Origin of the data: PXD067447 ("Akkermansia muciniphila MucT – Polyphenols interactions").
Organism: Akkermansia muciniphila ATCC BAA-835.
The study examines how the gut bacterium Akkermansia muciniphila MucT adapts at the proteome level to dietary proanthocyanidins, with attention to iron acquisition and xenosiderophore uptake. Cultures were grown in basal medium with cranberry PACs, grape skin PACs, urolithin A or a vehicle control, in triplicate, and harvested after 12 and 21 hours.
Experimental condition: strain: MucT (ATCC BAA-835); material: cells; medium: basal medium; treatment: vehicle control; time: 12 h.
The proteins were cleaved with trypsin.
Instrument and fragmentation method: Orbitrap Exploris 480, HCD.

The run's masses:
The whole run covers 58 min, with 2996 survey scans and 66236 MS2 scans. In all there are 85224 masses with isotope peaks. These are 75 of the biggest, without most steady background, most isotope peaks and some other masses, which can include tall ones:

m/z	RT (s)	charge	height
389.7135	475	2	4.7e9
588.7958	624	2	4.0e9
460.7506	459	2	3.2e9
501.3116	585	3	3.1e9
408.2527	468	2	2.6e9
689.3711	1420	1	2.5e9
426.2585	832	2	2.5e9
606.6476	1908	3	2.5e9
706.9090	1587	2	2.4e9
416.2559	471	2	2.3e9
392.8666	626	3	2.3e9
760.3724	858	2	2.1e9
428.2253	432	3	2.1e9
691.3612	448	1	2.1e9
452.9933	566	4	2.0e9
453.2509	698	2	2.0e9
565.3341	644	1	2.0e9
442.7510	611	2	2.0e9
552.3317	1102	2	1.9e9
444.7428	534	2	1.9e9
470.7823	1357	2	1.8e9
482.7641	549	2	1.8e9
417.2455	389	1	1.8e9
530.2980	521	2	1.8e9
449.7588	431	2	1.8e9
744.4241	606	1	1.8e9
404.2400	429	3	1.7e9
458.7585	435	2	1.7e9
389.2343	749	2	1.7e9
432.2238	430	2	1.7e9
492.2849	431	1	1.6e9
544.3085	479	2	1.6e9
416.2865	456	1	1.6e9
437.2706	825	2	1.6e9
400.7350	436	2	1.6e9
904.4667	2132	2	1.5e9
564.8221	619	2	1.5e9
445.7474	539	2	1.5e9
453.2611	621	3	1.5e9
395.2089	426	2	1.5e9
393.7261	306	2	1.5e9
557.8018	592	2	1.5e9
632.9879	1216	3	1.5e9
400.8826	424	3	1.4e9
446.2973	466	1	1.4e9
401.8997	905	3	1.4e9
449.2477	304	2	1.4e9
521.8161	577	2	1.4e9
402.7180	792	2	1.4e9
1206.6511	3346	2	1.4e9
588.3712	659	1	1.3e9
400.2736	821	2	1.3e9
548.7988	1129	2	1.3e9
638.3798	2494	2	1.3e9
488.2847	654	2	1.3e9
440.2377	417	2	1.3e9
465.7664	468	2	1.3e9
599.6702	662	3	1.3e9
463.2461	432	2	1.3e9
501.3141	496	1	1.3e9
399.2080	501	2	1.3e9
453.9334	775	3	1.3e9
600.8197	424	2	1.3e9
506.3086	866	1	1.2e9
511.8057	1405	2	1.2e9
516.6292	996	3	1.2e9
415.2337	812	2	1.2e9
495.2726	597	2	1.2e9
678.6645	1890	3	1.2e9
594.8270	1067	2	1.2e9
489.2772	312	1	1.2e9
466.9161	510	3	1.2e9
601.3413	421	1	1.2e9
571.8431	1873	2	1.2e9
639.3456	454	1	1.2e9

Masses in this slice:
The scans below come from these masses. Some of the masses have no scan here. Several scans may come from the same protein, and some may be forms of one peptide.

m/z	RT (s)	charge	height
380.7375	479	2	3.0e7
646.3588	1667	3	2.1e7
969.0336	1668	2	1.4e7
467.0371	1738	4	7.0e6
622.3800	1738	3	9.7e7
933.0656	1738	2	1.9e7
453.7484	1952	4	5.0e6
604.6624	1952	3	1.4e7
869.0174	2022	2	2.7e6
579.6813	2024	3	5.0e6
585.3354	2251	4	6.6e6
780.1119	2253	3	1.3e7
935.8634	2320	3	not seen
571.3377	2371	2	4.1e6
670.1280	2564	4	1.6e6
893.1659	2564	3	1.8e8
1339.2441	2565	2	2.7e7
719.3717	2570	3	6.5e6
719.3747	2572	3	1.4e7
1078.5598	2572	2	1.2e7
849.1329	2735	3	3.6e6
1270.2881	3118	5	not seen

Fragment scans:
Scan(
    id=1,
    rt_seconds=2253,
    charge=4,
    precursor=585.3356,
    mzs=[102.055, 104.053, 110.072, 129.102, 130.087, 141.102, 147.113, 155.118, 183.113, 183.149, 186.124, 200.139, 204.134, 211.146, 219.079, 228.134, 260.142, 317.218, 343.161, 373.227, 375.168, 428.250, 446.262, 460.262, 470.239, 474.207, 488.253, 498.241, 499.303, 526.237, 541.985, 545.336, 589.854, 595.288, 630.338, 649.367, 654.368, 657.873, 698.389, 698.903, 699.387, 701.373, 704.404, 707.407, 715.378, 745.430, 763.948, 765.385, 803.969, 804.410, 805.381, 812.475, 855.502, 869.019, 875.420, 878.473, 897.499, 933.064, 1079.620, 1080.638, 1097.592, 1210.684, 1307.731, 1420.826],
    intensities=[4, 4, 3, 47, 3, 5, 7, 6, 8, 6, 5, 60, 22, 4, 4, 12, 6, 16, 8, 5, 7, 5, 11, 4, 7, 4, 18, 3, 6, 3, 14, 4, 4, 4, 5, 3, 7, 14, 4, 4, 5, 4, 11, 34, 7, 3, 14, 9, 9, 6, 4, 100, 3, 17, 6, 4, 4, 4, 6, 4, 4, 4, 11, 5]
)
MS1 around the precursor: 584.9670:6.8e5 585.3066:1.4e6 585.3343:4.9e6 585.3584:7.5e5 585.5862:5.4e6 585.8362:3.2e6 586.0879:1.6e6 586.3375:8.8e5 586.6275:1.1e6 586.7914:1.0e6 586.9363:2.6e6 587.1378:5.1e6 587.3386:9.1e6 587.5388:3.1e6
Putative peptide: NIDMKIPLVVRLEGTNVEIGK (99%)
Annotation: imm. E 102.055, imm. M 104.053, y1-H2O 129.102, y1-NH3 130.087, y1 147.113, IP-CO internal 183.149, y2-H2O 186.124, a2 200.139, y2 204.134, IP internal 211.146, b2 228.134, MK internal 260.142, y3 317.218, b3 343.161, MKI internal 373.227, DMK internal 375.168, y4-H2O 428.250, y4 446.262, IDMK internal 488.253, y15(3+) 541.985, y12(2+) 657.873, y19(3+) 704.404, y13(2+) 707.407, b6 715.378, y14(2+) 763.948, y15-NH3(2+) 803.969, y15(2+) 812.475, y16(2+) 869.019, b16(2+) 897.499, y17(2+) 933.064

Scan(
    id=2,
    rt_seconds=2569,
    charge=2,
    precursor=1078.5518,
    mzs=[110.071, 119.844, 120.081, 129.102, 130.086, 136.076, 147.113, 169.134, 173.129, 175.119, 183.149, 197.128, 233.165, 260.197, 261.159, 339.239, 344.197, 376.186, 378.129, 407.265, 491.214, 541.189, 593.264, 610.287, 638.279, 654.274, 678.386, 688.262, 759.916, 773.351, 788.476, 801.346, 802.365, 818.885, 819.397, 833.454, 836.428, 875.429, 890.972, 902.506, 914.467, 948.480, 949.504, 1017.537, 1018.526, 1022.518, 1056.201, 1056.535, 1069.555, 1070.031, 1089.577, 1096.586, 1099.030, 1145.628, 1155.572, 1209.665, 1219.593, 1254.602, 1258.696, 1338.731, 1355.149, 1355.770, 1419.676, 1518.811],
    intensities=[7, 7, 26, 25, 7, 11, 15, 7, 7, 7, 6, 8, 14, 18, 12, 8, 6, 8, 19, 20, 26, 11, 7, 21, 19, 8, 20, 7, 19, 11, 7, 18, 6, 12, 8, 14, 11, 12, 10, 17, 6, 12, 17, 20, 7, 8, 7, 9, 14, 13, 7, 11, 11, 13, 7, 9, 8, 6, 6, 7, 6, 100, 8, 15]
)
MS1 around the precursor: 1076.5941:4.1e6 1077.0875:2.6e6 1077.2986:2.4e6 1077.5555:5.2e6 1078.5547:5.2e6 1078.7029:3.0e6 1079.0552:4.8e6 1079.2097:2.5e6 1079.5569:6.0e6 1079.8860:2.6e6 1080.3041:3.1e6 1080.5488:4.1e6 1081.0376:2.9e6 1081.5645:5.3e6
Putative peptide: LFDDFYPLKDNGPNIFIK (90%)
Annotation: imm. F 120.081, y1-H2O 129.102, y1-NH3 130.086, imm. Y 136.076, y1 147.113, a2 233.165, y2 260.197, b2 261.159, PLK internal 339.239, b3 376.186, FDD internal 378.129, y3 407.265, b4 491.214, DDFY internal 541.189, a5 610.287, b5 638.279, y12(2+) 678.386, y13(2+) 759.916, a6 773.351, b6 801.346, b14(2+) 818.885, y14(2+) 833.454, b15(2+) 875.429, y15(2+) 890.972, y8 902.506, y16(2+) 948.480, y9 1017.537, parent-H2O(2+) 1069.555, parent-NH3(2+) 1070.031, y10 1145.628, b10 1254.602, y12-NH3 1338.731, y12 1355.770

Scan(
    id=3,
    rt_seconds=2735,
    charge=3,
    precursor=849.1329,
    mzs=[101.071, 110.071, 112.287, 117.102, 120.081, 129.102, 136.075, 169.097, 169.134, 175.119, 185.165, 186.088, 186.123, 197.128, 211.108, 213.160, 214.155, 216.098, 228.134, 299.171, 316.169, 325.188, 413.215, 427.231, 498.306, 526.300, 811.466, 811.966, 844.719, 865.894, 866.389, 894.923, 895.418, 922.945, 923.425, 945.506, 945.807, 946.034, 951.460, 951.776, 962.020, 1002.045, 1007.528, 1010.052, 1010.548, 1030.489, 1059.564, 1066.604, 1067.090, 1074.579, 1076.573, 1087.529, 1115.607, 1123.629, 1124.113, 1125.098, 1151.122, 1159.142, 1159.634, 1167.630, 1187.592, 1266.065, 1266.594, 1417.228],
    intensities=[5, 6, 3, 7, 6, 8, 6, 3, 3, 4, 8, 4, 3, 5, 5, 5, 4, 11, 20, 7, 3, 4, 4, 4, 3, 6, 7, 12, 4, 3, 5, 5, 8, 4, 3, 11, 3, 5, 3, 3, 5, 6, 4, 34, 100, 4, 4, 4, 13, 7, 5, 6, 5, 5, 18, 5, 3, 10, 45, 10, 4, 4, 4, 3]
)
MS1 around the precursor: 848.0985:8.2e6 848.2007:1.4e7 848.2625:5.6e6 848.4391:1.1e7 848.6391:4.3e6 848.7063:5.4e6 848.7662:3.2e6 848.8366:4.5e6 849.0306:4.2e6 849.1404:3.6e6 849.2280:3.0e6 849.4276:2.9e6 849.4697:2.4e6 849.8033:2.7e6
Putative peptide: VQANLPN(+0.98)ADYLLRPGMFIIATAR (75%); VQANLPNADYLLRPGMFIIATAR via the M+1 peak (15%)
A deamidated peptide is hard to tell from a heavier isotope of the unmodified one.
Annotation for the first candidate: imm. Q 101.071, imm. F 120.081, imm. Y 136.075, y1 175.119, AN internal 186.088, b2-NH3 211.108, b2 228.134, b3 299.171, NLP internal 325.188, b4 413.215, QANL internal 427.231, a5 498.306, b5 526.300, y14(2+) 811.466, y14(2+) isotope 811.966, y17(2+) 962.020, y18-NH3(2+) 1002.045, y18(2+) 1010.548, y10-NH3 1059.564, y19(2+) 1067.090, y10 1076.573, y20-NH3(2+) 1115.607, y20(2+) 1124.113, y21-NH3(2+) 1151.122, y21(2+) 1159.634

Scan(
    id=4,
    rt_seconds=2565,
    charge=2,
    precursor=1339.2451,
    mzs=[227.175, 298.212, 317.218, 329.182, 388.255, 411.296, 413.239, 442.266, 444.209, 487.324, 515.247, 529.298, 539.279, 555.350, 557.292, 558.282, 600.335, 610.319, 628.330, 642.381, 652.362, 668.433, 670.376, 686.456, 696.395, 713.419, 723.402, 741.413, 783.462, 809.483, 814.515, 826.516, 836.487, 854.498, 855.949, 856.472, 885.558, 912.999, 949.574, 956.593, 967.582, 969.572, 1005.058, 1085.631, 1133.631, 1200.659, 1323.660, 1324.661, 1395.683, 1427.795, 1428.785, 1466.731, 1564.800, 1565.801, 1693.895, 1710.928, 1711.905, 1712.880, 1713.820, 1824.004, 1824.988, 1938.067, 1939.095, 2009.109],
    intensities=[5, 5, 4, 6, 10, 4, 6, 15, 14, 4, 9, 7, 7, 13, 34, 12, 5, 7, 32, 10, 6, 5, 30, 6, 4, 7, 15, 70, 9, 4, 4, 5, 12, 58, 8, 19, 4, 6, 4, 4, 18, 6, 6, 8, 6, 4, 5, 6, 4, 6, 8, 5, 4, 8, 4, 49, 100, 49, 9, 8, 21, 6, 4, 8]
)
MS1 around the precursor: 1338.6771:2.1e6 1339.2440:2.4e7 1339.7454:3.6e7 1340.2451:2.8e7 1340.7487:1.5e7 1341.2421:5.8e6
Putative peptide: ILADSGIAIIPADNLDEAAQKAVAAVK (99%)
Annotation: b2 227.175, b3 298.212, y3 317.218, SGIA internal 329.182, y4 388.255, IAII internal 411.296, b4 413.239, y5 487.324, a6 529.298, b6-H2O 539.279, b6 557.292, a7 642.381, b7-H2O 652.362, b7 670.376, y7 686.456, a8 713.419, b8-H2O 723.402, b8 741.413, y8 814.515, b9-H2O 836.487, b9 854.498, y17(2+) 855.949, y9 885.558, b10-H2O 949.574, y10 956.593, b10 967.582, y11 1085.631, y12 1200.659, y14 1427.795

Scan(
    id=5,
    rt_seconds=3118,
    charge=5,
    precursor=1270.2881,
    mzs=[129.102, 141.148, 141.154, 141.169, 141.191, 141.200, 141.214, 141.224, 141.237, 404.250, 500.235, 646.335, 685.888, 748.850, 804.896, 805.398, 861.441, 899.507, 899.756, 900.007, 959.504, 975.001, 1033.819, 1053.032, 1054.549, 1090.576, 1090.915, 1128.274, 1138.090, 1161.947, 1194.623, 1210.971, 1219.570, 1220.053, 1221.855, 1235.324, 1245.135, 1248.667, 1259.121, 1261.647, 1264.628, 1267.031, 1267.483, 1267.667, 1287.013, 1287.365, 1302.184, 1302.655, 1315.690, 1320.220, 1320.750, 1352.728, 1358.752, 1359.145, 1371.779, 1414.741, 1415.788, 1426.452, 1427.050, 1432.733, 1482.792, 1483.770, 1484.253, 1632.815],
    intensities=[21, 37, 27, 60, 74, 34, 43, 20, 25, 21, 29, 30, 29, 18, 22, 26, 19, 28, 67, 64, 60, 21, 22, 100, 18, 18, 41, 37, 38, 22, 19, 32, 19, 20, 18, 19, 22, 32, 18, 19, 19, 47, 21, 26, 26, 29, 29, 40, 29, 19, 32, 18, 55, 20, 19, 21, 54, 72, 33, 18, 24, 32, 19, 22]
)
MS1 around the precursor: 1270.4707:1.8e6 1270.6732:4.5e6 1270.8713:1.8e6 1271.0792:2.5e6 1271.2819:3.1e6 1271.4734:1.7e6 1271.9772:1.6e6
Putative peptide: no confident match

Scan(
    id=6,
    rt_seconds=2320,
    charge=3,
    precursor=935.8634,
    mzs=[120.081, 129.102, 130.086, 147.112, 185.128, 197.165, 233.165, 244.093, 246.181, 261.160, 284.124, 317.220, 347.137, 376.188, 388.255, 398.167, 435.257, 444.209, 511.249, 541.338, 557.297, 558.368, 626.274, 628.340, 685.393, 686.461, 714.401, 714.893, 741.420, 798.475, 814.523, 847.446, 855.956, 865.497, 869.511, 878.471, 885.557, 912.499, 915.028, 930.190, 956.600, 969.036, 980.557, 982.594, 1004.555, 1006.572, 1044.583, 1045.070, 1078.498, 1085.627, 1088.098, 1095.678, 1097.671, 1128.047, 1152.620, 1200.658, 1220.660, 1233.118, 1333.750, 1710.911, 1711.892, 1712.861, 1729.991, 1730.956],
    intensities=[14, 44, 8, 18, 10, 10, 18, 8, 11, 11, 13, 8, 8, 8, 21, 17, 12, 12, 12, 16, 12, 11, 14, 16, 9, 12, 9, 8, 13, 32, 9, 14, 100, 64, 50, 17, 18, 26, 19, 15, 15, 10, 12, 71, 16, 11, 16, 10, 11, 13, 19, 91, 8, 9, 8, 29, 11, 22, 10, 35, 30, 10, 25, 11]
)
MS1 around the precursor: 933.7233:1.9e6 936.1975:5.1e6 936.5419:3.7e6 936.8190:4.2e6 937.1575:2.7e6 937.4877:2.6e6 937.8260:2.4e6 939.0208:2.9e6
Relative to scan 4, this peptide measures about 128.09 Da heavier. Shared peaks include scan 4's y4, y7, y8, y9, y10, y11, y12 and y17(2+). Moved by the same mass: scan 4's b4 to 541.338 (b5 here), b6 to 685.393 (b7 here), b7 to 798.475 (b8 here), b8 to 869.511 (b9 here), b9 to 982.594 (b10 here).
Putative peptide: KILADSGIAIIPADNLDEAAQKAVAAVK (99%)
Annotation: y1-H2O 129.102, y1-NH3 130.086, y1 147.112, LA internal 185.128, y2 246.181, PAD internal 284.124, y3 317.220, y4 388.255, PADN internal 398.167, b9(2+) 435.257, PADNL internal 511.249, b5 541.338, y6 558.368, b7 685.393, y7 686.461, y14(2+) 714.401, b8 798.475, y8 814.523, y17-NH3(2+) 847.446, y17(2+) 855.956, b9 869.511, y9 885.557, y18(2+) 912.499, parent-NH3(3+) 930.190, y10 956.600, y19(2+) 969.036, b10 982.594, y20(2+) 1004.555, y11 1085.627, b11 1095.678, y12 1200.658, y17 1710.911

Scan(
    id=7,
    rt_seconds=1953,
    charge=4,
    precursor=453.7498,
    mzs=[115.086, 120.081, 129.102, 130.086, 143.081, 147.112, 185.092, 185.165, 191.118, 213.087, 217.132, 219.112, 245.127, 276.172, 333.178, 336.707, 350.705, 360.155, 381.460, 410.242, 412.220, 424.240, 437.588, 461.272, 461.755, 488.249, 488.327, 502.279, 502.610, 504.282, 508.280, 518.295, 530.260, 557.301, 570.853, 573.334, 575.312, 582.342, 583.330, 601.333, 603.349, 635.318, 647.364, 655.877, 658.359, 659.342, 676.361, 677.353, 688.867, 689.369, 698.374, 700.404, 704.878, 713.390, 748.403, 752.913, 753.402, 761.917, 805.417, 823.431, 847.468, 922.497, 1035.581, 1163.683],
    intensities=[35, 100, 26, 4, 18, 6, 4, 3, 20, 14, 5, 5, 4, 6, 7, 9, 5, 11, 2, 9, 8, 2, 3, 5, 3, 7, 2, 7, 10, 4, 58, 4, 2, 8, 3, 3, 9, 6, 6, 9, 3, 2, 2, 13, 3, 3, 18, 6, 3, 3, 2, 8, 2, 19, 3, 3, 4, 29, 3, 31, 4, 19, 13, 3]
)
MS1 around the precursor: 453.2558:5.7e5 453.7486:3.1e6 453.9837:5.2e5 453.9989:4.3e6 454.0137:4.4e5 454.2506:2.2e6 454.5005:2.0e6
Putative peptide: AAFPDFKLVFTNKGEK (99%)
Annotation: a2 115.086, imm. F 120.081, y1-H2O 129.102, y1-NH3 130.086, b2 143.081, y1 147.112, PD-CO internal 185.092, AF-CO internal 191.118, PD internal 213.087, FP-CO internal 217.132, AF internal 219.112, FP internal 245.127, FK internal 276.172, y3 333.178, FPD internal 360.155, y13(4+) 381.460, y7(2+) 412.220, y11(3+) 437.588, y4 461.272, y8(2+) 461.755, PDFK internal 488.249, FKLV internal 488.327, DFKL internal 504.282, y13(3+) 508.280, y9(2+) 518.295, y14(3+) 557.301, y10-H2O(2+) 573.334, y5 575.312, y10(2+) 582.342, PDFKL internal 601.333, y11-NH3(2+) 647.364, y11(2+) 655.877, y6-H2O 658.359, y6-NH3 659.342, y6 676.361, PDFKLV internal 700.404, y12-NH3(2+) 704.878, y12(2+) 713.390, y13-H2O(2+) 752.913, y13-NH3(2+) 753.402, y13(2+) 761.917, y7-H2O 805.417, y7 823.431, y8 922.497, y9 1035.581, y10 1163.683

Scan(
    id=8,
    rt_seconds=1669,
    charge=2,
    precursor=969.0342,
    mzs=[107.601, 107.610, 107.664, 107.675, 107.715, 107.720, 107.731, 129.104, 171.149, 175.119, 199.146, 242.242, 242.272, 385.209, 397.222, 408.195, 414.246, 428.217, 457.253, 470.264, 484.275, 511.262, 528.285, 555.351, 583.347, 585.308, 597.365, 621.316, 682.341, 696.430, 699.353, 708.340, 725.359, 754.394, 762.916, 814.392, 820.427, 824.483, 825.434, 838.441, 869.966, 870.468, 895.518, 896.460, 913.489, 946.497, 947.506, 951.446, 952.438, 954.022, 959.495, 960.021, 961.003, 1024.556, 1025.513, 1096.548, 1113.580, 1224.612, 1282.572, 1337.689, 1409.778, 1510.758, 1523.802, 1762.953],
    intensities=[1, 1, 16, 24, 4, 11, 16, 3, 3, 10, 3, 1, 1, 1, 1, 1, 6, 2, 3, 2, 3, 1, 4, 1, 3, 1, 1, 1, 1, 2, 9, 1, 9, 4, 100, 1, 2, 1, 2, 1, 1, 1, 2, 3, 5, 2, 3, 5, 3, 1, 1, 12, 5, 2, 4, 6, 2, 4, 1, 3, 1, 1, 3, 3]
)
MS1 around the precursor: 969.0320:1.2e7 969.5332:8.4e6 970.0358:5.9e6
Putative peptide: VVVDGLLQAEAASRNPAAR (99%)
Annotation: a2 171.149, y1 175.119, b2 199.146, VDGL internal 385.209, y4-NH3 397.222, y4 414.246, y9(2+) 457.253, b5 470.264, y5-NH3 511.262, y5 528.285, a6 555.351, b6 583.347, y12(2+) 621.316, b7 696.430, y7-NH3 754.394, y15(2+) 762.916, y16(2+) 820.427, b8 824.483, y8-NH3 825.434, y17(2+) 869.966, y17(2+) isotope 870.468, b9 895.518, y9-NH3 896.460, y9 913.489, parent-H2O(2+) 960.021, b10 1024.556, y10-NH3 1025.513, y11-NH3 1096.548, y11 1113.580, y12-NH3 1224.612, y13-NH3 1337.689, b14 1409.778, b15 1523.802, b18 1762.953

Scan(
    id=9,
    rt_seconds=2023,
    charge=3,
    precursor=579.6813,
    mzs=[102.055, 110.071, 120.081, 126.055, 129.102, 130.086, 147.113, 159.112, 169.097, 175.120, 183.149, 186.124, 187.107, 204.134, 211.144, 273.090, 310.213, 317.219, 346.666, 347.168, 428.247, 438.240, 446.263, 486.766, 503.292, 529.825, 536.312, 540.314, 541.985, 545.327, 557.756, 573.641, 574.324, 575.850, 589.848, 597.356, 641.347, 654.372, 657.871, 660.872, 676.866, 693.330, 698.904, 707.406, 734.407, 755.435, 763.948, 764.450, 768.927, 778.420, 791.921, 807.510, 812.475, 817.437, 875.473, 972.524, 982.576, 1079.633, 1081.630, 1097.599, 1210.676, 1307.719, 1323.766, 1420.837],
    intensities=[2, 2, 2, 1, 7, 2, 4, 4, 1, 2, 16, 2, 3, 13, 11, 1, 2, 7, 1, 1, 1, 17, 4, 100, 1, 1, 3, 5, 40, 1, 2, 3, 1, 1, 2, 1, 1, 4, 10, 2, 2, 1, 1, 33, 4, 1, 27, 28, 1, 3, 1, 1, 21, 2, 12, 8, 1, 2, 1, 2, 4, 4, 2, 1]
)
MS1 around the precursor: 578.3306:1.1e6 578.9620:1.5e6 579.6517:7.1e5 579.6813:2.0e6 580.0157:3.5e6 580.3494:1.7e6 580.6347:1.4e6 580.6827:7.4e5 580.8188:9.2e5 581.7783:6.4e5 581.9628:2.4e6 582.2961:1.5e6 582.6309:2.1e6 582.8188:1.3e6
Against scan 1, the neutral mass is about 601.29 Da lighter. The peaks in common include scan 1's y2, y3, y4, y12(2+), y13(2+), y14(2+), y15(2+) and y15(3+).
Putative peptide: IPLVVRLEGTNVEIGK (99%)
Annotation: imm. E 102.055, y1-H2O 129.102, y1-NH3 130.086, y1 147.113, y3(2+) 159.112, a2 183.149, y2-H2O 186.124, y2-NH3 187.107, y2 204.134, b2 211.144, PLV internal 310.213, y3 317.219, y4-H2O 428.247, y4 446.263, y15(3+) 541.985, y5 545.327, y12(2+) 657.871, y13(2+) 707.406, y14-NH3(2+) 755.435, y14(2+) 763.948, y14(2+) isotope 764.450, y15(2+) 812.475, y8 817.437

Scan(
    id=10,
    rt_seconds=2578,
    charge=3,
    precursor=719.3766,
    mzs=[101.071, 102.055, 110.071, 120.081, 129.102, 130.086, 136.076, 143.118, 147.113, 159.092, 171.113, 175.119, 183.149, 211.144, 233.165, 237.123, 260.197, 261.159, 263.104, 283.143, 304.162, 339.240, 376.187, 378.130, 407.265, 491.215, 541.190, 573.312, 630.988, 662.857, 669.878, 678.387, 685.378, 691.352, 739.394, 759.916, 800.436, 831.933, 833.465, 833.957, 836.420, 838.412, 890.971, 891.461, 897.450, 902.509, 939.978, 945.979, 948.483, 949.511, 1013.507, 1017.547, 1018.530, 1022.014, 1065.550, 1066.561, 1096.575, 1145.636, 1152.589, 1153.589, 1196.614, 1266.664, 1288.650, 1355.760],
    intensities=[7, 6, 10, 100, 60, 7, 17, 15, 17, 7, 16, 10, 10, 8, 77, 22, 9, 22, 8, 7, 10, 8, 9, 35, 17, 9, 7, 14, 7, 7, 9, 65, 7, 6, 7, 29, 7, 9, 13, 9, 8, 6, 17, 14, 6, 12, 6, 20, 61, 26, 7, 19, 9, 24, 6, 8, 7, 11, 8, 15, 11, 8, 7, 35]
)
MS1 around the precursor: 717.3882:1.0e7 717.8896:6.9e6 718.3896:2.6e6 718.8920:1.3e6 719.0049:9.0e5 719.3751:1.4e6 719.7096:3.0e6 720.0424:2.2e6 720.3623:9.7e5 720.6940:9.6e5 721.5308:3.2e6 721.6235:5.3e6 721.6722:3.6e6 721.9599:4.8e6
Same neutral mass as scan 2, at another charge and at about the same time. The peaks in common include scan 2's y9, y10, y12, y12(2+), y13(2+), y14(2+), y15(2+) and y16(2+).
Putative peptide: LFDDFYPLKDNGPNIFIK (99%)
Annotation: imm. F 120.081, y1-H2O 129.102, y1-NH3 130.086, imm. Y 136.076, y1 147.113, PL-CO internal 183.149, PL internal 211.144, a2 233.165, y2 260.197, b2 261.159, FD internal 263.104, PLK internal 339.240, b3 376.187, FDD internal 378.130, y3 407.265, b4 491.215, DDFY internal 541.190, y10(2+) 573.312, y12-NH3(2+) 669.878, y12(2+) 678.387, y13(2+) 759.916, y14(2+) 833.465, y15(2+) 890.971, y8 902.509, y16-NH3(2+) 939.978, y16(2+) 948.483, y17-NH3(2+) 1013.507, y9 1017.547, y17(2+) 1022.014, y10 1145.636, y12 1355.760

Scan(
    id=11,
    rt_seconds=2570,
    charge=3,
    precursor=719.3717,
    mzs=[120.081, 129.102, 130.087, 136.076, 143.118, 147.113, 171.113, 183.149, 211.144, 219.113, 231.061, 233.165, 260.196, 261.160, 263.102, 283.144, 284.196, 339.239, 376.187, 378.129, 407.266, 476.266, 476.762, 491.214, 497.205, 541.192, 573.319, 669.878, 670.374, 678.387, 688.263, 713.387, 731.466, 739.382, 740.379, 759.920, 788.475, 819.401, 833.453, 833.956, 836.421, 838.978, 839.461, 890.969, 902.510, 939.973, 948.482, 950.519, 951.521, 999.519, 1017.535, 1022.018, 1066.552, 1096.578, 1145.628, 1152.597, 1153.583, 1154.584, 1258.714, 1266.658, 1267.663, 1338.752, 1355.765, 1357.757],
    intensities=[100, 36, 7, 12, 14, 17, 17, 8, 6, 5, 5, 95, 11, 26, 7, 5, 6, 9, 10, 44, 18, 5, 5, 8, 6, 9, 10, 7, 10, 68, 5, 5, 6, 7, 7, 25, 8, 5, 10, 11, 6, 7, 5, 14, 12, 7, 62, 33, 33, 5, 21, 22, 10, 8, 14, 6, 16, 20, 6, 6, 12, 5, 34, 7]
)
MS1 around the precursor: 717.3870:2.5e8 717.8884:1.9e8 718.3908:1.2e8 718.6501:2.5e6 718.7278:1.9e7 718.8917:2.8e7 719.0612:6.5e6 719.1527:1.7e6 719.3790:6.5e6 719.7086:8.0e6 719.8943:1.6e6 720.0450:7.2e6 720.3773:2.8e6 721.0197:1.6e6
Same neutral mass as scan 2, at another charge and at about the same time. The peaks in common include that scan's y9, y10, y12, y12(2+), y13(2+), y14(2+), y15(2+) and y16(2+).
Putative peptide: LFDDFYPLKDNGPNIFIK (99%)
Annotation: imm. F 120.081, y1-H2O 129.102, y1-NH3 130.087, imm. Y 136.076, y1 147.113, PL-CO internal 183.149, PL internal 211.144, DD internal 231.061, a2 233.165, y2 260.196, b2 261.160, FD internal 263.102, PLK internal 339.239, b3 376.187, FDD internal 378.129, y3 407.266, b4 491.214, DDFY internal 541.192, y10(2+) 573.319, y12-NH3(2+) 669.878, y12-NH3(2+) isotope 670.374, y12(2+) 678.387, y13(2+) 759.920, y14(2+) 833.453, y14(2+) isotope 833.956, y15(2+) 890.969, y8 902.510, y16(2+) 948.482, y9-H2O 999.519, y9 1017.535, y17(2+) 1022.018, y10 1145.628, y11 1258.714, y12-NH3 1338.752, y12 1355.765

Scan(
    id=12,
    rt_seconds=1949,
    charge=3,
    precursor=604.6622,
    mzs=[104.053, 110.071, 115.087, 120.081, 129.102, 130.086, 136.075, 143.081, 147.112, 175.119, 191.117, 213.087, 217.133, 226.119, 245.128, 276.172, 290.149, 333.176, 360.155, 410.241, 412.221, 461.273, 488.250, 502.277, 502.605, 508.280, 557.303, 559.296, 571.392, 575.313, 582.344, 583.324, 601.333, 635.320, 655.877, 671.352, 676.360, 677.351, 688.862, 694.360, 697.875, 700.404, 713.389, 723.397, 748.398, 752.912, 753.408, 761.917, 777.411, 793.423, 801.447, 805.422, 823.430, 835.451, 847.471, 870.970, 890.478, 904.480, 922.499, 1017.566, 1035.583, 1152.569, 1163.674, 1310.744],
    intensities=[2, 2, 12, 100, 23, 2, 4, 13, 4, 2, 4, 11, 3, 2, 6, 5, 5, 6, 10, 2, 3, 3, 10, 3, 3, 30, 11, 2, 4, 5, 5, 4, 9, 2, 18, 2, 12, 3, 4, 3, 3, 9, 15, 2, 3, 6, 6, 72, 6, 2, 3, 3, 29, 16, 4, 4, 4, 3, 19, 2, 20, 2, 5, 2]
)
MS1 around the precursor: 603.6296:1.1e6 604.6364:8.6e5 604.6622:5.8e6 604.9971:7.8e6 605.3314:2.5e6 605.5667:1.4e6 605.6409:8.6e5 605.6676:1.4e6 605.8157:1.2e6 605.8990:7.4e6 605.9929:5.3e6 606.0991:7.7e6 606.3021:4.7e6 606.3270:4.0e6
Same neutral mass as scan 7, in a different charge state and at about the same time. The peaks in common include scan 7's y8, y9, y10, y10(2+), y11(2+), y12(2+), y13(2+) and y13(3+).
Putative peptide: AAFPDFKLVFTNKGEK (99%)
Annotation: a2 115.087, imm. F 120.081, y1-H2O 129.102, y1-NH3 130.086, b2 143.081, y1 147.112, PD internal 213.087, FP-CO internal 217.133, FP internal 245.128, FK internal 276.172, b3 290.149, y3 333.176, FPD internal 360.155, y7(2+) 412.221, y4 461.273, PDFK internal 488.250, y13(3+) 508.280, y5-H2O 557.303, y5 575.313, y10(2+) 582.344, PDFKL internal 601.333, y11(2+) 655.877, y6 676.360, PDFKLV internal 700.404, y12(2+) 713.389, y13-H2O(2+) 752.912, y13-NH3(2+) 753.408, y13(2+) 761.917, y7-H2O 805.422, y7 823.430, y14(2+) 835.451, y15(2+) 870.970, b8 890.478, y8-H2O 904.480, y8 922.499, y9-H2O 1017.566, y9 1035.583, y10 1163.674, y11 1310.744

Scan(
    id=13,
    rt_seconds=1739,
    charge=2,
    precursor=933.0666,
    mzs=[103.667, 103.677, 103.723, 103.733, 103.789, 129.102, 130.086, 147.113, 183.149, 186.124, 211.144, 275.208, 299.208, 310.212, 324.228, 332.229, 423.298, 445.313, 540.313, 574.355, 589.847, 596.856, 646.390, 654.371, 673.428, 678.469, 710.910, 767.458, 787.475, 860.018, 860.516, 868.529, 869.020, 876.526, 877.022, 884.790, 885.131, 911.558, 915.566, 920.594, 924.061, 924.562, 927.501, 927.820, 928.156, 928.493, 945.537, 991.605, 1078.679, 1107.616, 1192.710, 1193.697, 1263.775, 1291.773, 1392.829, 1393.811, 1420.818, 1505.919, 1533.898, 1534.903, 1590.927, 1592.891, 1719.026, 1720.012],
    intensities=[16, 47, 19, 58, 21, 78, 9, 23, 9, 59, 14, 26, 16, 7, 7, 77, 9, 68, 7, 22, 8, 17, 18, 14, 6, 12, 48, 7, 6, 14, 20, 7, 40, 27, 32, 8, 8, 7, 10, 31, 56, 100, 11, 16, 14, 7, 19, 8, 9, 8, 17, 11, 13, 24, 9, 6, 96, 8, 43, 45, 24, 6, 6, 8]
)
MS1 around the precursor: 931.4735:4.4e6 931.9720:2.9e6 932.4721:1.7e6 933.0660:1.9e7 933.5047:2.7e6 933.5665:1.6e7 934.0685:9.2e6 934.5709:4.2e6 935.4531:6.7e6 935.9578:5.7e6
Compared with scan 9, the neutral mass is about 128.10 Da heavier. Shared peaks include that scan's b2 and y1. Shifted by that mass: that scan's y2 to 332.229 (y3 here), y3 to 445.313 (y4 here), y4 to 574.355 (y5 here), y5 to 673.428 (y6 here), y8 to 945.537 (y9 here).
Putative peptide: IPLVVRLEGTNVEIGKK (99%)
Annotation: y1-H2O 129.102, y1-NH3 130.086, y1 147.113, a2 183.149, GK internal 186.124, b2 211.144, y2 275.208, IGK internal 299.208, PLV internal 310.212, b3 324.228, y3 332.229, b4 423.298, y4 445.313, y5 574.355, b11(2+) 596.856, b12(2+) 646.390, y6 673.428, b6 678.469, b13(2+) 710.910, b14(2+) 767.458, y7 787.475, b16(2+) 860.018, b16(2+) isotope 860.516, y16(2+) 876.526, y16(2+) isotope 877.022, b8 920.594, parent-H2O(2+) 924.061, parent-NH3(2+) 924.562, y9 945.537, b10 1078.679, b11 1192.710, a12 1263.775, b12 1291.773, a13 1392.829, b13 1420.818, b14 1533.898, b14 isotope 1534.903, b15 1590.927, b16 1719.026

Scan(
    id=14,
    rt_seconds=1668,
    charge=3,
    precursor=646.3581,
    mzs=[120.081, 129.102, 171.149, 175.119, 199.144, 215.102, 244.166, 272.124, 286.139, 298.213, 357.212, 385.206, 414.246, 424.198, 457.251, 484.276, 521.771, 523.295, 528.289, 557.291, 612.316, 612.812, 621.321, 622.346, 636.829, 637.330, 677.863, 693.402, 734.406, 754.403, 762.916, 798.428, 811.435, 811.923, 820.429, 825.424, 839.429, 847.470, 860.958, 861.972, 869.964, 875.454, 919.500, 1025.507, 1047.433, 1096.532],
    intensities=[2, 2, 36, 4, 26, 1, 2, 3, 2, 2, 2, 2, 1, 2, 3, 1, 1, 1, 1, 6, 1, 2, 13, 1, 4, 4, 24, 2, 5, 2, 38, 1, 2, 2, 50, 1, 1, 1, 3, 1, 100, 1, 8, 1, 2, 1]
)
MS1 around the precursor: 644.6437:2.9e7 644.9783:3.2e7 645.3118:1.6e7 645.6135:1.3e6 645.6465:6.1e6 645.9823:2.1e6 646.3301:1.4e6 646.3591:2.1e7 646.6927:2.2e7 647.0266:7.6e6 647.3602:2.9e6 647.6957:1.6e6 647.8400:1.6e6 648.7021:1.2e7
Same neutral mass as scan 8, at another charge and at about the same time. The peaks in common include scan 8's y1, y4, y5, y9(2+), y12(2+), y15(2+), y16(2+) and y17(2+).
Putative peptide: VVVDGLLQAEAASRNPAAR (99%)
Annotation: a2 171.149, y1 175.119, b2 199.144, VD internal 215.102, VDG internal 272.124, DGL internal 286.139, b3 298.213, VDGL internal 385.206, y4 414.246, y9(2+) 457.251, y10(2+) 521.771, y5 528.289, y11(2+) 557.291, y12-H2O(2+) 612.316, y12-NH3(2+) 612.812, y12(2+) 621.321, y13(2+) 677.863, y14(2+) 734.406, y15(2+) 762.916, y16-NH3(2+) 811.923, y16(2+) 820.429, y17-H2O(2+) 860.958, y17(2+) 869.964, y18(2+) 919.500, y10-NH3 1025.507

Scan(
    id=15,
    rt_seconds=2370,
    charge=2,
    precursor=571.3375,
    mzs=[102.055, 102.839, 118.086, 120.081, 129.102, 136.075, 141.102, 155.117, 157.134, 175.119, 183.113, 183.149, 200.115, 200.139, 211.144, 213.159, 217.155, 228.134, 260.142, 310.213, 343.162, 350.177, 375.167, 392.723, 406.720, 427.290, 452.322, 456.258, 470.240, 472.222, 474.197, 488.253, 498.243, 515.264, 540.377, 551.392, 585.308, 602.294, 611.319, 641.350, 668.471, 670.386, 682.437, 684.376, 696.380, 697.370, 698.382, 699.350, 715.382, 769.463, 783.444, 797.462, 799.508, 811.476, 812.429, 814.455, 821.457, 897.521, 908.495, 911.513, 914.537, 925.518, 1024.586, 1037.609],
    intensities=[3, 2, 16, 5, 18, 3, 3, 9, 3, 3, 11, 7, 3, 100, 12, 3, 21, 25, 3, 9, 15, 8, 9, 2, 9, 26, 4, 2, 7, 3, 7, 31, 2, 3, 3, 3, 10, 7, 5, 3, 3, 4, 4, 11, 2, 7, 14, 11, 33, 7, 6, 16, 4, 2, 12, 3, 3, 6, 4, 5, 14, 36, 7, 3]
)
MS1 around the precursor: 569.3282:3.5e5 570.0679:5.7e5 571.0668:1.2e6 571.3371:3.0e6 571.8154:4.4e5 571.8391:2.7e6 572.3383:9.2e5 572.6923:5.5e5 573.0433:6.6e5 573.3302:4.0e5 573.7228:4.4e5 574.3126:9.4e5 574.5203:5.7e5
Compared with scan 1, this peptide measures about 1196.65 Da lighter. Recurring here: that scan's b2, b3 and b6.
Putative peptide: NIDMKIPLVV (99%)
Annotation: y1 118.086, IP-CO internal 183.149, a2 200.139, IP internal 211.144, LV internal 213.159, y2 217.155, b2 228.134, MK internal 260.142, PLV internal 310.213, b3 343.162, DMK internal 375.167, b7(2+) 406.720, y4 427.290, KIPL internal 452.322, b4 474.197, IDMK internal 488.253, y5 540.377, b5 602.294, y6 668.471, b6-H2O 697.370, b6 715.382, y7 799.508, b7 812.429, a8 897.521, b8-NH3 908.495, y8 914.537, b8 925.518, b9 1024.586

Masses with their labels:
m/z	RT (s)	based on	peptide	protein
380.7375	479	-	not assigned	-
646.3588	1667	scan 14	VVVDGLLQAEAASRNPAAR	Efflux transporter, RND family, MFP subunit (B2UMB3)
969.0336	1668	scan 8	VVVDGLLQAEAASRNPAAR	Efflux transporter, RND family, MFP subunit (B2UMB3)
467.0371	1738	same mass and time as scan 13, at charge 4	IPLVVRLEGTNVEIGKK	sucC
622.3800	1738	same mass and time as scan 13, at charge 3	IPLVVRLEGTNVEIGKK	sucC
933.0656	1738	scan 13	IPLVVRLEGTNVEIGKK	sucC
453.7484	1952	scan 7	AAFPDFKLVFTNKGEK	DUF5103 domain-containing protein (B2ULD9)
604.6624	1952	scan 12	AAFPDFKLVFTNKGEK	DUF5103 domain-containing protein (B2ULD9)
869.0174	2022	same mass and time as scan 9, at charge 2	IPLVVRLEGTNVEIGK	sucC
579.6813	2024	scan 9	IPLVVRLEGTNVEIGK	sucC
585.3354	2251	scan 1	NIDMKIPLVVRLEGTNVEIGK	sucC
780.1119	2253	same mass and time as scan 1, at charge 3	NIDMKIPLVVRLEGTNVEIGK	sucC
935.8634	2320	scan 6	KILADSGIAIIPADNLDEAAQKAVAAVK	sucC
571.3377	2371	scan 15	NIDMKIPLVV	sucC
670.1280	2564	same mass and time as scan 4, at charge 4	ILADSGIAIIPADNLDEAAQKAVAAVK	sucC
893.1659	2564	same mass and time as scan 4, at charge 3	ILADSGIAIIPADNLDEAAQKAVAAVK	sucC
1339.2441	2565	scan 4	ILADSGIAIIPADNLDEAAQKAVAAVK	sucC
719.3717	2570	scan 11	LFDDFYPLKDNGPNIFIK	DUF5103 domain-containing protein (B2ULD9)
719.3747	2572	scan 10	LFDDFYPLKDNGPNIFIK	DUF5103 domain-containing protein (B2ULD9)
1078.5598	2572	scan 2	LFDDFYPLKDNGPNIFIK	DUF5103 domain-containing protein (B2ULD9)
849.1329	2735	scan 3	VQANLPN(+0.98)ADYLLRPGMFIIATAR (uncertain)	Efflux transporter, RND family, MFP subunit (B2UMB3)
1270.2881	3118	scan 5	not assigned	-

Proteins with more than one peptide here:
- Scans 1, 4, 6, 9, 13 and 15: 6 peptides of Succinate--CoA ligase [ADP-forming] subunit beta (sucC, B2UMH5). These scans cover residues 345-393 of its 393 residues.
- Scans 2, 7, 10, 11 and 12: 2 peptides of DUF5103 domain-containing protein (Amuc_0083, B2ULD9). These scans cover residues 44-59 and 63-80 of its 179 residues.
- Scans 3, 8 and 14: 2 peptides of Efflux transporter, RND family, MFP subunit (Amuc_0219, B2UMB3). These scans cover residues 296-318 and 382-400 of its 409 residues.